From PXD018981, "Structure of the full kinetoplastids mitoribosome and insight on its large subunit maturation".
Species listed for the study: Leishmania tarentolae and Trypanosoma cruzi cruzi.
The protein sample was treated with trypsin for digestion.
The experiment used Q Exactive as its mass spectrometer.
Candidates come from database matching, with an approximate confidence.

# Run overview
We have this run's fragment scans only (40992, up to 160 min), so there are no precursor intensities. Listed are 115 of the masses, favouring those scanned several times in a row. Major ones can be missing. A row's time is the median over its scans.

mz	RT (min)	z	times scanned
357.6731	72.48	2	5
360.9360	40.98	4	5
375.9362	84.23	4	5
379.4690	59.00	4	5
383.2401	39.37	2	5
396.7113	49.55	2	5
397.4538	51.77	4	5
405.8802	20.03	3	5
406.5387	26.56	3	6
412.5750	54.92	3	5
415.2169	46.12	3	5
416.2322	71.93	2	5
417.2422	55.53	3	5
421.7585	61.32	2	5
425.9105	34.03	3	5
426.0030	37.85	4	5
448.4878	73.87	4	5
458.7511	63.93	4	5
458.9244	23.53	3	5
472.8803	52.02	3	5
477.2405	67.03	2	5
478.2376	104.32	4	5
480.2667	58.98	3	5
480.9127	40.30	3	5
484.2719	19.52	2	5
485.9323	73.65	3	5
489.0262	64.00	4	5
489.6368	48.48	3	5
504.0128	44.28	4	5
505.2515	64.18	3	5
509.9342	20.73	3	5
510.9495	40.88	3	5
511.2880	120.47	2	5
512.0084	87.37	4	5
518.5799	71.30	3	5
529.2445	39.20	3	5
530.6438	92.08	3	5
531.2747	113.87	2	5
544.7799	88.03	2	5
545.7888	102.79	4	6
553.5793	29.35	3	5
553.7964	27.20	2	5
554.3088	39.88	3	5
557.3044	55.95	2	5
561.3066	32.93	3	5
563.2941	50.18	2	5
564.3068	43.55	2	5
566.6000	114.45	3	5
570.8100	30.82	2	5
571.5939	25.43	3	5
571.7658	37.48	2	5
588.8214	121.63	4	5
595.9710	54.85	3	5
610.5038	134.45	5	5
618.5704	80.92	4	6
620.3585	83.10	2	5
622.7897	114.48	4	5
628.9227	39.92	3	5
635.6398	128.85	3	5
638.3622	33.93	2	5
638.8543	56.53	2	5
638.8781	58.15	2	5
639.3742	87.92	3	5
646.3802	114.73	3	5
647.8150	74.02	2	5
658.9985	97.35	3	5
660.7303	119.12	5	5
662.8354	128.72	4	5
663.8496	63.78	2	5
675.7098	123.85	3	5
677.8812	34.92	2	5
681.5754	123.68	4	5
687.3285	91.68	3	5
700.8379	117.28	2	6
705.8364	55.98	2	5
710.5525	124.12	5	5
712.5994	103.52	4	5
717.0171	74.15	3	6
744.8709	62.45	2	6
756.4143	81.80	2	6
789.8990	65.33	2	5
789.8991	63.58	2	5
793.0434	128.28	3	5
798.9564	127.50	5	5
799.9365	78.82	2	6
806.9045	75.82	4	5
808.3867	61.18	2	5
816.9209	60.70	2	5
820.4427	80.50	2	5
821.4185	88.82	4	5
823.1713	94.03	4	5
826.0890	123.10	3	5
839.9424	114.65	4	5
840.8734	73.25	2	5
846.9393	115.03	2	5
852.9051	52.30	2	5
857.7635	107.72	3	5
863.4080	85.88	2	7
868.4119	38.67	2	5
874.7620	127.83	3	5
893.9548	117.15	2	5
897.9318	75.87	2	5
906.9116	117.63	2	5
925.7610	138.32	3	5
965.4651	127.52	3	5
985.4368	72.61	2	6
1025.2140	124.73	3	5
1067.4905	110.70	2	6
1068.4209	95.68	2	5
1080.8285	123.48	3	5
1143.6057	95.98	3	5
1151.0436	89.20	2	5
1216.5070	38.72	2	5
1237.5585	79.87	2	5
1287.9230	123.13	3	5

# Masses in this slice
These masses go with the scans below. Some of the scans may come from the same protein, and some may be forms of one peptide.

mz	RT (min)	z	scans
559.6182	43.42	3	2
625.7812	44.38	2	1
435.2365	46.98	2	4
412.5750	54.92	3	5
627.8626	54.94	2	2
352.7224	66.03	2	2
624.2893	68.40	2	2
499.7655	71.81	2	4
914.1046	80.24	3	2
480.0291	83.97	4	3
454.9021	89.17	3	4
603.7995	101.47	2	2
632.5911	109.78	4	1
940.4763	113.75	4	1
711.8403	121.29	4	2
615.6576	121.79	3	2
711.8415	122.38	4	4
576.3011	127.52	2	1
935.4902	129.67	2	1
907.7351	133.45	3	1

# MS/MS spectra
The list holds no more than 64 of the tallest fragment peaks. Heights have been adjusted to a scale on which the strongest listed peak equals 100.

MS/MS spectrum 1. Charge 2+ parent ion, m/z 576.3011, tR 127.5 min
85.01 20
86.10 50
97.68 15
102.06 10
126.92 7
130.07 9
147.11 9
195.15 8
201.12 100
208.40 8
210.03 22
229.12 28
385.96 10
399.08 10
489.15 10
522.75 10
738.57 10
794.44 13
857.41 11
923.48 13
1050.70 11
Proposed peptides: {"DLESLVNAYK": "80%", "other": "20%"}
Source protein: Spliced leader RNA PSE-promoter transcription factor, putative (LtaPh_2605600, A0A640KP19), if the peptide is right
Assigned peaks:
y1 147.11
y7 794.44
y8 923.48
b2 229.12
a2 201.12
L/I immonium 86.10
E immonium 102.06

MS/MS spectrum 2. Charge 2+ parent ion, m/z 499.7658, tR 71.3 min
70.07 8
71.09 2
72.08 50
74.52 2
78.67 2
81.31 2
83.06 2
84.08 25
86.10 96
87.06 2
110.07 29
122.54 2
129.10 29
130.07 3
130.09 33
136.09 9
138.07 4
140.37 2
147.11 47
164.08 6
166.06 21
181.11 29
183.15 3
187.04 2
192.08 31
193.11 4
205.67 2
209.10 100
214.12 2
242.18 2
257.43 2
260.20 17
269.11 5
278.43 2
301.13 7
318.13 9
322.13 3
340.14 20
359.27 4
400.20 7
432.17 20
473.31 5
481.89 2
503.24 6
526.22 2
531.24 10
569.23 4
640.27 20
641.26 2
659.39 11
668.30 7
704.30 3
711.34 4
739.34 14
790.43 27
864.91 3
Proposed peptides: {"AHMWNVIK": "99%"}
Source protein: Uncharacterized protein (LtaPh_3634500, A0A640KUI5)
Assigned peaks:
y1 147.11
y2 260.20
y3 359.27
y4 473.31
y5 659.39
y6 790.43
b2 209.10
b3 340.14
b4 526.22
b5 640.27
b6 739.34
y1-H2O 129.10
y1-NH3 130.09
y2-H2O 242.18
b3-H2O 322.13
a2 181.11
a6 711.34
NV internal 214.12
HM internal 269.11
WN internal 301.13
MW internal 318.13
WNV internal 400.20
MWN internal 432.17
MWNV internal 531.24
HMWN internal 569.23
V immonium 72.08
K-NH3 immonium 84.08
L/I immonium 86.10
N immonium 87.06
H immonium 110.07

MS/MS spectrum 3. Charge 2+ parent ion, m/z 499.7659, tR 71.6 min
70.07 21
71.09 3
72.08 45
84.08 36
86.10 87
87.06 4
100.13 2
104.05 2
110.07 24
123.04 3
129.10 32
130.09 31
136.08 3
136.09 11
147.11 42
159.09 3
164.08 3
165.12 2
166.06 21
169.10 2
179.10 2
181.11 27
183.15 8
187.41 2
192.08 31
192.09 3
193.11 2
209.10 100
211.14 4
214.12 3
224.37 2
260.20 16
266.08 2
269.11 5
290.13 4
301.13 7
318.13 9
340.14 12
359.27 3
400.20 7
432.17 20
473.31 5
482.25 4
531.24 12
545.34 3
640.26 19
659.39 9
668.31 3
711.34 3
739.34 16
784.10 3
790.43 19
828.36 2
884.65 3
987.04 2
Same precursor as scan 2 and at about the same time. The peaks in common include that scan's b5, b6, y1, y2, y3, y4, y5 and y6.
Proposed peptides: {"AHMWNVIK": "99%"}
Source protein: Uncharacterized protein (LtaPh_3634500, A0A640KUI5)
Assigned peaks:
y1 147.11
y2 260.20
y3 359.27
y4 473.31
y5 659.39
y6 790.43
b2 209.10
b3 340.14
b5 640.26
b6 739.34
y1-H2O 129.10
y1-NH3 130.09
a2 181.11
a6 711.34
NV internal 214.12
HM internal 269.11
MW-CO internal 290.13
WN internal 301.13
MW internal 318.13
WNV internal 400.20
MWN internal 432.17
MWNV internal 531.24
V immonium 72.08
K-NH3 immonium 84.08
L/I immonium 86.10
N immonium 87.06
M immonium 104.05
H immonium 110.07
W immonium 159.09

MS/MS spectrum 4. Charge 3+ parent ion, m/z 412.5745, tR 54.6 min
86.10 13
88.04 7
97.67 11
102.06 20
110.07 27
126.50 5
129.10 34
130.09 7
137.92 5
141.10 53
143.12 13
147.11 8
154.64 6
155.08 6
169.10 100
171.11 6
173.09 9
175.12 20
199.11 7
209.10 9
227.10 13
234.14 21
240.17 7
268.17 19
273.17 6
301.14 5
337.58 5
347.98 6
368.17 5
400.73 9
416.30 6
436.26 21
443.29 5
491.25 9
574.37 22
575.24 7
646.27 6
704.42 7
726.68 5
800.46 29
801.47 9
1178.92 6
Proposed peptides: {"PAVPAPESAIKR": "99%"}
Source protein: 60S ribosomal protein L7, putative (LtaPh_2601621, A0A640KII0)
Assigned peaks:
y1 175.12
y3 416.30
y5 574.37
y7 800.46
y7++ 400.73
b2 169.10
b3 268.17
b5 436.26
a2 141.10
a3 240.17
AV-CO internal 143.12
AV internal 171.11
PE-CO internal 199.11
PE internal 227.10
L/I immonium 86.10
E immonium 102.06

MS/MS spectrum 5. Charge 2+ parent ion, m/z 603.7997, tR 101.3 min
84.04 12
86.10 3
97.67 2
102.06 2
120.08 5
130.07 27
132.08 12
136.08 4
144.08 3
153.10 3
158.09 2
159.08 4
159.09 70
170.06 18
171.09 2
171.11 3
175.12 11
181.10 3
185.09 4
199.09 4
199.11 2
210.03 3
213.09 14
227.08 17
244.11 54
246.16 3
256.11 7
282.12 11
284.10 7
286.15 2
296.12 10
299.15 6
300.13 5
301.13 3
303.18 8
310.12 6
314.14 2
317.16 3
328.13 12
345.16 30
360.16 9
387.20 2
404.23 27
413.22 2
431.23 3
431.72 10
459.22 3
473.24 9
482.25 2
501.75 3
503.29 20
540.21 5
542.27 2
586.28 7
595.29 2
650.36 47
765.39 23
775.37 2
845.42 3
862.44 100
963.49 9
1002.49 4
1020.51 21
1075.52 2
Proposed peptides: {"WGTPDFVTGAR": "99%"}
Source protein: Uncharacterized protein (LtaPh_3634500, A0A640KUI5)
Assigned peaks:
y1 175.12
y2 246.16
y3 303.18
y4 404.23
y5 503.29
y6 650.36
y7 765.39
y8 862.44
y8++ 431.72
y9 963.49
y9++ 482.25
y10 1020.51
b2 244.11
b3 345.16
y1-NH3 158.09
y3-NH3 286.15
y4-NH3 387.20
y8-NH3 845.42
y9-H2O++ 473.24
y10-H2O 1002.49
y10-H2O++ 501.75
a3 317.16
parent-NH3++ 595.29
GT internal 159.08
TP-CO internal 171.11
TP-H2O internal 181.10
PD-CO internal 185.09
TP internal 199.11
PD internal 213.09
TPD-H2O internal 296.12
TPD internal 314.14
PDF internal 360.16
PDFV internal 459.22
F immonium 120.08
W immonium 159.09

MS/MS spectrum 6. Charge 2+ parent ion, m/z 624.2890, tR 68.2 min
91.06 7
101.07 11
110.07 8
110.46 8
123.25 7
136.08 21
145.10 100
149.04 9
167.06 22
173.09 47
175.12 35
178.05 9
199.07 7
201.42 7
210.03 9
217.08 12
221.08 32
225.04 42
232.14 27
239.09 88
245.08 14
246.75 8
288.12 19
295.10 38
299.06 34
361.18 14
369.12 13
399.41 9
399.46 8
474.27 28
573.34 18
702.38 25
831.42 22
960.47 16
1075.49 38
Proposed peptides: {"TADEEEVLEGR": "99%"}
Source protein: Spliced leader RNA PSE-promoter transcription factor, putative (LtaPh_2605600, A0A640KP19)
Assigned peaks:
y1 175.12
y2 232.14
y3 361.18
y4 474.27
y5 573.34
y6 702.38
y7 831.42
y8 960.47
y9 1075.49
b2 173.09
b3 288.12
a2 145.10
DE-CO internal 217.08
DE internal 245.08

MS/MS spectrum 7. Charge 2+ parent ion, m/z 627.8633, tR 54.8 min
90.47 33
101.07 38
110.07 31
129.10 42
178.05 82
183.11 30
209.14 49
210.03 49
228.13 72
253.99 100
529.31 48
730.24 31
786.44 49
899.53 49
Proposed peptides: {"GAVQLASVPKER": "90%"}
Source protein: Spliced leader RNA PSE-promoter transcription factor, putative (LtaPh_2605600, A0A640KP19)
Assigned peaks:
y4 529.31
y7 786.44
y8 899.53
b3 228.13
a2 101.07

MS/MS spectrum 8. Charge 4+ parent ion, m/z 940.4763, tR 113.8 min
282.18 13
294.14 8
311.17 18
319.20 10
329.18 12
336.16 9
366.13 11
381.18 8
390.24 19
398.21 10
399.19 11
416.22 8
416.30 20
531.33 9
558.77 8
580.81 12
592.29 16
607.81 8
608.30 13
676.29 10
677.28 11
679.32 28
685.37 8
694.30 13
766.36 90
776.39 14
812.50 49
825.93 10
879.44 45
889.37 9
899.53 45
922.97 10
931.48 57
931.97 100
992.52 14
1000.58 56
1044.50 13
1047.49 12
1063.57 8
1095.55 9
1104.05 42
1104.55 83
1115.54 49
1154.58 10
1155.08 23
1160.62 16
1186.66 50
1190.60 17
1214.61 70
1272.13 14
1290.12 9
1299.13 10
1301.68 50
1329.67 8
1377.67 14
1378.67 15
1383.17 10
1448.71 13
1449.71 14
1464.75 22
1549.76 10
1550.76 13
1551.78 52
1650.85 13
Proposed peptides: no confident match
A peptide near this m/z would explain some peaks: LLTGYHTEEAVYATPNYGDRVSGTPALLSSSDAATK (4+), giving y3 319.20, y4 390.24, y6 592.29, y7 679.32, b6 685.37, y8 766.36, y9 879.44, y10 992.52, b9 1044.50, b10 1115.54, b11 1214.61, b12 1377.67, b13 1448.71, b14 1549.76

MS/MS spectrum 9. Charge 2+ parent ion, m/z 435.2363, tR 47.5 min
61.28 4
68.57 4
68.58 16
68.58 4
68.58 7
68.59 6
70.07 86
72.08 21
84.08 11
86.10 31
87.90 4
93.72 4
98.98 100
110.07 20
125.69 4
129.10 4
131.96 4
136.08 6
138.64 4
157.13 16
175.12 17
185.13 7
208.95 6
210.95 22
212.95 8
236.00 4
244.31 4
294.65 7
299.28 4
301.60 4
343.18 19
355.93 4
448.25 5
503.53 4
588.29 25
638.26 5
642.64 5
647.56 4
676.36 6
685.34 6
Proposed peptides: {"LAPPAGGMR": "90%"}
Source protein: 60S ribosomal protein L7, putative (LtaPh_2601621, A0A640KII0)
Assigned peaks:
y1 175.12
y6 588.29
y6++ 294.65
y7++ 343.18
b2 185.13
a2 157.13
P immonium 70.07
L/I immonium 86.10

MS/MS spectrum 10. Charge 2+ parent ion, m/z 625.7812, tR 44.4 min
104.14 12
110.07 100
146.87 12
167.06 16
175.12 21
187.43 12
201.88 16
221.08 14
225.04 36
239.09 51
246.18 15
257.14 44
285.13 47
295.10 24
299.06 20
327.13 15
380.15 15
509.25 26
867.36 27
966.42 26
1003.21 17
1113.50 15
Proposed peptides: {"HFVEGGDYGNR": "99%"}
Source protein: 60S ribosomal protein L7, putative (LtaPh_2601621, A0A640KII0)
Assigned peaks:
y1 175.12
y4 509.25
y8 867.36
y9 966.42
y10 1113.50
b2 285.13
a2 257.14
H immonium 110.07

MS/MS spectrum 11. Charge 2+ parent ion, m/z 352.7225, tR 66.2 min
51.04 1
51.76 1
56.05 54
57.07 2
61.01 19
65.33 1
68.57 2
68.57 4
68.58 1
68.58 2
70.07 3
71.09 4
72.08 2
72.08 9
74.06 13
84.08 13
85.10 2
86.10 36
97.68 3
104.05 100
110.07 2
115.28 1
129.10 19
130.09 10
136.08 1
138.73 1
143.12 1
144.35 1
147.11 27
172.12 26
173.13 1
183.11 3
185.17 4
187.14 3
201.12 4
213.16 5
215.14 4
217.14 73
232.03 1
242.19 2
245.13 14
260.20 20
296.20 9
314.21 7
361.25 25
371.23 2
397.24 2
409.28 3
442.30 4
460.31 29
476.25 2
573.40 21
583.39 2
Proposed peptides: unassigned

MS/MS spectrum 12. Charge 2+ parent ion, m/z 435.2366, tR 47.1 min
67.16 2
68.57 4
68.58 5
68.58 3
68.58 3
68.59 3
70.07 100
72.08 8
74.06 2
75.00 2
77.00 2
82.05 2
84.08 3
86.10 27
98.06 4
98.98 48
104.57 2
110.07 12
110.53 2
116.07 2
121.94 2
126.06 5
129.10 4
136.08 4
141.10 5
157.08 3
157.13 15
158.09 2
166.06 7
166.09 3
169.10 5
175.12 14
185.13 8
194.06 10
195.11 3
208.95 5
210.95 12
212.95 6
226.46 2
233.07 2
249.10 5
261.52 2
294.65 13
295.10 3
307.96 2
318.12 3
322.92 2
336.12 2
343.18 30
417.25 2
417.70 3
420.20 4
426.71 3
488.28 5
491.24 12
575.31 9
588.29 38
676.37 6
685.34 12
The same precursor as scan 9 and at about the same time. Recurring here: that scan's b2, y1, y6, y6++ and y7++.
Proposed peptides: {"LAPPAGGMR": "99%"}
Source protein: 60S ribosomal protein L7, putative (LtaPh_2601621, A0A640KII0)
Assigned peaks:
y1 175.12
y4 420.20
y5 491.24
y6 588.29
y6++ 294.65
y7 685.34
y7++ 343.18
b2 185.13
y1-NH3 158.09
a2 157.13
AP-CO internal 141.10
AP internal 169.10
PP internal 195.11
P immonium 70.07
L/I immonium 86.10

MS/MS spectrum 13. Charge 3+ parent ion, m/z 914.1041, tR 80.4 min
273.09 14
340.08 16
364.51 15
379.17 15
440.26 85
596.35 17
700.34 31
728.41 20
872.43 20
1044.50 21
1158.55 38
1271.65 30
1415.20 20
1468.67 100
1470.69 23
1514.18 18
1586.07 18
Proposed peptides: {"RGNDSAVTATANLPDGEEGNSSGVPAPR picked at isotope +1": "90%"}
Source protein: Spliced leader RNA PSE-promoter transcription factor, putative (LtaPh_2605600, A0A640KP19)
Assigned peaks:
y4 440.26
y6 596.35
y15 1468.67
b7 700.34
b9 872.43
b11 1044.50
b12 1158.55
b13 1271.65

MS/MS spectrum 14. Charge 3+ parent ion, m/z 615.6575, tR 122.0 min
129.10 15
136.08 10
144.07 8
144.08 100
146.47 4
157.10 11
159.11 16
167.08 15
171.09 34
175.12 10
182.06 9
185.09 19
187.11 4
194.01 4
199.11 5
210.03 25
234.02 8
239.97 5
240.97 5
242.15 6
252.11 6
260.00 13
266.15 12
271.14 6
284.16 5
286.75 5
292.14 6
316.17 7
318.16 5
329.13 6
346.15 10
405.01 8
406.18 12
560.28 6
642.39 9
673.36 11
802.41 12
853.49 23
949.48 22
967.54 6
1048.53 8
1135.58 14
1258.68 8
Proposed peptides: no peptide assigned

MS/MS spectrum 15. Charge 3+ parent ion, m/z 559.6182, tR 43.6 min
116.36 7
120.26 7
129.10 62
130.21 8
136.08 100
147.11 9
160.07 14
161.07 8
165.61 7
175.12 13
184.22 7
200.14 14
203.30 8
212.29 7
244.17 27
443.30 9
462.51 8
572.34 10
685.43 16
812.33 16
Proposed peptides: {"QAASHGNYYLEAKPK": "90%"}
Source protein: 60S ribosomal protein L7, putative (LtaPh_2601621, A0A640KII0)
Assigned peaks:
y1 147.11
y2 244.17
y4 443.30
y5 572.34
y6 685.43
y1-H2O 129.10
b8-NH3 812.33
AK internal 200.14
Y immonium 136.08

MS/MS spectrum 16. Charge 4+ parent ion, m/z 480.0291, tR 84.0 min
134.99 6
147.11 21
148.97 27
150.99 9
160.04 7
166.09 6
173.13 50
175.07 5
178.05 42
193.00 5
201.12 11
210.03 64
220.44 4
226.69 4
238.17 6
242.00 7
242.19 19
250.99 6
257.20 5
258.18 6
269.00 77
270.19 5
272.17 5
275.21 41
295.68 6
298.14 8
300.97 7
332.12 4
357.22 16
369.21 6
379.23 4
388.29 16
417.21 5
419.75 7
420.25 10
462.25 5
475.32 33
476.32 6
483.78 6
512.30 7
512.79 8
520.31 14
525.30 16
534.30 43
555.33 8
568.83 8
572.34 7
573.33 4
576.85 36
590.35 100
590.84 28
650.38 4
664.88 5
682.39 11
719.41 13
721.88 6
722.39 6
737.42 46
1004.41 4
Proposed peptides: none found

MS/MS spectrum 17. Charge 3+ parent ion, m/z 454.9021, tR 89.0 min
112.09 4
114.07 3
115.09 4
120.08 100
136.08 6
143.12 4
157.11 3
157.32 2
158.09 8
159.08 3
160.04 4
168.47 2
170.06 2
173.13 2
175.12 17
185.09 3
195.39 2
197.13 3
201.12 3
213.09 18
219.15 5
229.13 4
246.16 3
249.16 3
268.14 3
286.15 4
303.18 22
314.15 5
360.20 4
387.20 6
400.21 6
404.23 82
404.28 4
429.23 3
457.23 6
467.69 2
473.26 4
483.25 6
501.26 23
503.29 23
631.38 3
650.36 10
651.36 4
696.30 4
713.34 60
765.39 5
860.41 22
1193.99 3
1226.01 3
Relative to scan 5, this peptide measures about 156.10 Da heavier. Recurring here: that scan's y1, y2, y3, y4, y5, y6 and y7. Moved by the same mass: scan 5's b2 to 400.21 (b3 here), b3 to 501.26 (b4 here).
Proposed peptides: {"RWGTPDFVTGAR": "99%"}
Source protein: Uncharacterized protein (LtaPh_3634500, A0A640KUI5)
Assigned peaks:
y1 175.12
y2 246.16
y3 303.18
y4 404.23
y5 503.29
y6 650.36
y7 765.39
b3 400.21
b4 501.26
b6 713.34
b7 860.41
y1-H2O 157.11
y1-NH3 158.09
y2-NH3 229.13
y3-NH3 286.15
y4-NH3 387.20
b4-H2O 483.25
b6-NH3 696.30
a4 473.26
GT internal 159.08
VT-CO internal 173.13
PD-CO internal 185.09
VT internal 201.12
PD internal 213.09
R-NH3 immonium 112.09
F immonium 120.08

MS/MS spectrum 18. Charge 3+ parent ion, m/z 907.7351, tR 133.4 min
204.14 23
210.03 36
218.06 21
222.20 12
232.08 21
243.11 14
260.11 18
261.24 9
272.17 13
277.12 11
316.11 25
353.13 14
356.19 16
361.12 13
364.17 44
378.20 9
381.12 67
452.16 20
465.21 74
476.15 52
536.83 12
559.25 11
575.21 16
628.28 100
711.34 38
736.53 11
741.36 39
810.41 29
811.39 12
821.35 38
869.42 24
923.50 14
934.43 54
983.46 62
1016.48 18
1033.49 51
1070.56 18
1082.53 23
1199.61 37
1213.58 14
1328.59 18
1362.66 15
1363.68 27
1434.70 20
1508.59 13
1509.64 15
Proposed peptides: {"DKYNNADIVC[+57.0215]AEDMVNQIYTC[+57.0215]GK": "99%"}
Source protein: 60S ribosomal protein L7, putative (LtaPh_2601621, A0A640KII0)
Assigned peaks:
y2 204.14
y3 364.17
y4 465.21
y5 628.28
y6 741.36
y7 869.42
y8 983.46
y9 1082.53
y10 1213.58
y11 1328.59
b7 821.35
b8 934.43
b9 1033.49
b9-NH3 1016.48
C[+57.0215]G internal 218.06
C[+57.0215]A internal 232.08
NQ internal 243.11
VC[+57.0215] internal 260.11
AED internal 316.11
NQI internal 356.19
C[+57.0215]AE internal 361.12
IYT internal 378.20
C[+57.0215]AED internal 476.15

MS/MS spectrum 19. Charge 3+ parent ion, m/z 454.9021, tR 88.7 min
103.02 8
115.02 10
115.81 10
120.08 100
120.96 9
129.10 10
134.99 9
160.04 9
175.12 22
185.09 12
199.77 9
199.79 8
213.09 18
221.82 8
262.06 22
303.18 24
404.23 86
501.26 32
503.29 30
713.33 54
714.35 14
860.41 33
The same precursor as scan 17 and at about the same time. Recurring here: that scan's b4, b6, b7, y1, y3, y4 and y5.
Proposed peptides: {"RWGTPDFVTGAR": "99%"}
Source protein: Uncharacterized protein (LtaPh_3634500, A0A640KUI5)
Assigned peaks:
y1 175.12
y3 303.18
y4 404.23
y5 503.29
b4 501.26
b6 713.33
b7 860.41
PD-CO internal 185.09
PD internal 213.09
F immonium 120.08

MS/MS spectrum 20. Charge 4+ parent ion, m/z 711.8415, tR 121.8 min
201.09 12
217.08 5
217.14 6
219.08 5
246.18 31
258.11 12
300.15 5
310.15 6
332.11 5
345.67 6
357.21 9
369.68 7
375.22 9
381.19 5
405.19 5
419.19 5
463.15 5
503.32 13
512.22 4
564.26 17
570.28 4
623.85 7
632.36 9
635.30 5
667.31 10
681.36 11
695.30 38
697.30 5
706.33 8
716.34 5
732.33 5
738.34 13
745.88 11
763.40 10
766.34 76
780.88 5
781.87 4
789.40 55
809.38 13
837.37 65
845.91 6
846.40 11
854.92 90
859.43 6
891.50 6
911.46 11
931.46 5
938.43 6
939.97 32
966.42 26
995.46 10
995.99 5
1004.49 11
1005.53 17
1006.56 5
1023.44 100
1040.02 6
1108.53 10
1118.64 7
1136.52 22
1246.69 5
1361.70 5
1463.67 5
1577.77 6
Proposed peptides: {"AIN[+0.9840]MSELERLIADHNIWGTWC[+57.0215]DAK": "50%", "other": "50%"}
Source protein: B30.2/SPRY domain-containing protein (C3747_29g275, A0A2V2X5X2, Trypanosoma cruzi), if the peptide is right
Assigned peaks:
y7++ 419.19
y8 1023.44
y8++ 512.22
y9 1136.52
b3 300.15
b15++ 854.92
b15+++ 570.28
b16++ 911.46
b17++ 1004.49
b14-NH3 1577.77
b14-NH3++ 789.40
b15-H2O++ 845.91
b15-NH3++ 846.40
b17-NH3++ 995.99
N[+0.9840]MSE internal 463.15

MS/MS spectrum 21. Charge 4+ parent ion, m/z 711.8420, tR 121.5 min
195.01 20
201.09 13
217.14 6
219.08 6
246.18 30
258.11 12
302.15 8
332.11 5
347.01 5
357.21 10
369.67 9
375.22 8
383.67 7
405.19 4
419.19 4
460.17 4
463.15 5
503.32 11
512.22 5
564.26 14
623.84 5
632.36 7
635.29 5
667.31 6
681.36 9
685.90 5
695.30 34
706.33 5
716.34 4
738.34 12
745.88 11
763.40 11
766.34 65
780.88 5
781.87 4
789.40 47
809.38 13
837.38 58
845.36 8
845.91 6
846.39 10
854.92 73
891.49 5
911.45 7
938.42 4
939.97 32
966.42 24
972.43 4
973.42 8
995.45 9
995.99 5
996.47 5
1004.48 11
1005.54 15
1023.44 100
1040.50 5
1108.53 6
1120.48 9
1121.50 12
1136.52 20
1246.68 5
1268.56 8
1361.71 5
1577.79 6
Proposed peptides: {"AIN[+0.9840]MSELERLIADHNIWGTWC[+57.0215]DAK": "20%", "AINMSELERLIADHN[+0.9840]IWGTWC[+57.0215]DAK": "15%", "other": "65%"}
Source protein: B30.2/SPRY domain-containing protein (C3747_29g275, A0A2V2X5X2, Trypanosoma cruzi), if the peptide is right
Assigned peaks for the first candidate:
y8 1023.44
y8++ 512.22
y9 1136.52
b15++ 854.92
b16++ 911.45
b17++ 1004.48
b14-NH3 1577.79
b14-NH3++ 789.40
b15-H2O++ 845.91
b15-NH3++ 846.39
b17-NH3++ 995.99
N[+0.9840]MSE internal 463.15

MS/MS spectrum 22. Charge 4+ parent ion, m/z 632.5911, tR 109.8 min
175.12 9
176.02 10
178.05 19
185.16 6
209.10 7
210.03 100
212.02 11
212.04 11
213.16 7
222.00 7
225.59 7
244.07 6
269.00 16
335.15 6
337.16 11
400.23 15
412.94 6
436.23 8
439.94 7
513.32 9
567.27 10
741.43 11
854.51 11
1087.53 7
Proposed peptides: no peptide assigned

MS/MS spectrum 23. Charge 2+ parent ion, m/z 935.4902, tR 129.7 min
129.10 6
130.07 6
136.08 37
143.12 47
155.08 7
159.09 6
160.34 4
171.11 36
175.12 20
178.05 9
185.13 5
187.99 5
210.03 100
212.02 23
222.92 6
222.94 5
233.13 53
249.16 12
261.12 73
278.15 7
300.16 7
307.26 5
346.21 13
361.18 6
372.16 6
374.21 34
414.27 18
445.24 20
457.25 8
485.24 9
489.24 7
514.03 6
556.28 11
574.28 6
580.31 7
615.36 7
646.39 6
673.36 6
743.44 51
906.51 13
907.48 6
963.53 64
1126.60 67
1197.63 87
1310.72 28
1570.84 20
Proposed peptides: {"AVEPYIAYGYPSLATVR": "99%"}
Source protein: 60S ribosomal protein L7, putative (LtaPh_2601621, A0A640KII0)
Assigned peaks:
y1 175.12
y6 646.39
y7 743.44
y8 906.51
y9 963.53
y10 1126.60
y11 1197.63
y12 1310.72
y14 1570.84
b2 171.11
b3 300.16
y8-NH3++ 445.24
a2 143.12
IA internal 185.13
PY-CO internal 233.13
PY internal 261.12
PYI internal 374.21
VEPY internal 489.24
Y immonium 136.08

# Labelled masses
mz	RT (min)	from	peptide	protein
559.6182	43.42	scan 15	QAASHGNYYLEAKPK	60S ribosomal protein L7, putative (A0A640KII0)
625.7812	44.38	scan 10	HFVEGGDYGNR	60S ribosomal protein L7, putative (A0A640KII0)
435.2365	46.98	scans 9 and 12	LAPPAGGMR	60S ribosomal protein L7, putative (A0A640KII0)
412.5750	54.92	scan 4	PAVPAPESAIKR	60S ribosomal protein L7, putative (A0A640KII0)
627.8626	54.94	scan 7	GAVQLASVPKER	Spliced leader RNA PSE-promoter transcription factor, putative (A0A640KP19)
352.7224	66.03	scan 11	unlabelled	-
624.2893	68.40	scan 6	TADEEEVLEGR	Spliced leader RNA PSE-promoter transcription factor, putative (A0A640KP19)
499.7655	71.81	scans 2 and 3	AHMWNVIK	Uncharacterized protein (A0A640KUI5)
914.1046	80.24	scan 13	RGNDSAVTATANLPDGEEGNSSGVPAPR picked at isotope +1	Spliced leader RNA PSE-promoter transcription factor, putative (A0A640KP19)
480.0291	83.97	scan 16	unlabelled	-
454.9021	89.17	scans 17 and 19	RWGTPDFVTGAR	Uncharacterized protein (A0A640KUI5)
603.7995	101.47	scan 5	WGTPDFVTGAR	Uncharacterized protein (A0A640KUI5)
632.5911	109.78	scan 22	unlabelled	-
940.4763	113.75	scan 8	unlabelled	-
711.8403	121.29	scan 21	AIN[+0.9840]MSELERLIADHNIWGTWC[+57.0215]DAK (only a guess)	B30.2/SPRY domain-containing protein (A0A2V2X5X2), if the peptide is right
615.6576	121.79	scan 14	unlabelled	-
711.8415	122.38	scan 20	AIN[+0.9840]MSELERLIADHNIWGTWC[+57.0215]DAK (only a guess)	B30.2/SPRY domain-containing protein (A0A2V2X5X2), if the peptide is right
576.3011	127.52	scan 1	DLESLVNAYK (uncertain)	Spliced leader RNA PSE-promoter transcription factor, putative (A0A640KP19), if the peptide is right
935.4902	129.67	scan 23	AVEPYIAYGYPSLATVR	60S ribosomal protein L7, putative (A0A640KII0)
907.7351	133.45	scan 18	DKYNNADIVC[+57.0215]AEDMVNQIYTC[+57.0215]GK	60S ribosomal protein L7, putative (A0A640KII0)

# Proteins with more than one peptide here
- Scans 2, 3, 5, 17 and 19: 3 peptides of Uncharacterized protein (LtaPh_3634500, A0A640KUI5). These scans cover residues 163-170 and 178-189 of its 195 residues.
- Scans 4, 9, 10, 12, 15, 18 and 23: 6 peptides of 60S ribosomal protein L7, putative (LtaPh_2601621, A0A640KII0). These scans cover residues 2-13, 66-80, 127-143, 169-191, 205-213 and 218-228 of its 240 residues.
- Scans 6, 7 and 13: 3 peptides of Spliced leader RNA PSE-promoter transcription factor, putative (LtaPh_2605600, A0A640KP19). These scans cover residues 67-78, 447-457 and 632-659 of its 671 residues. Scan 1 may belong here too.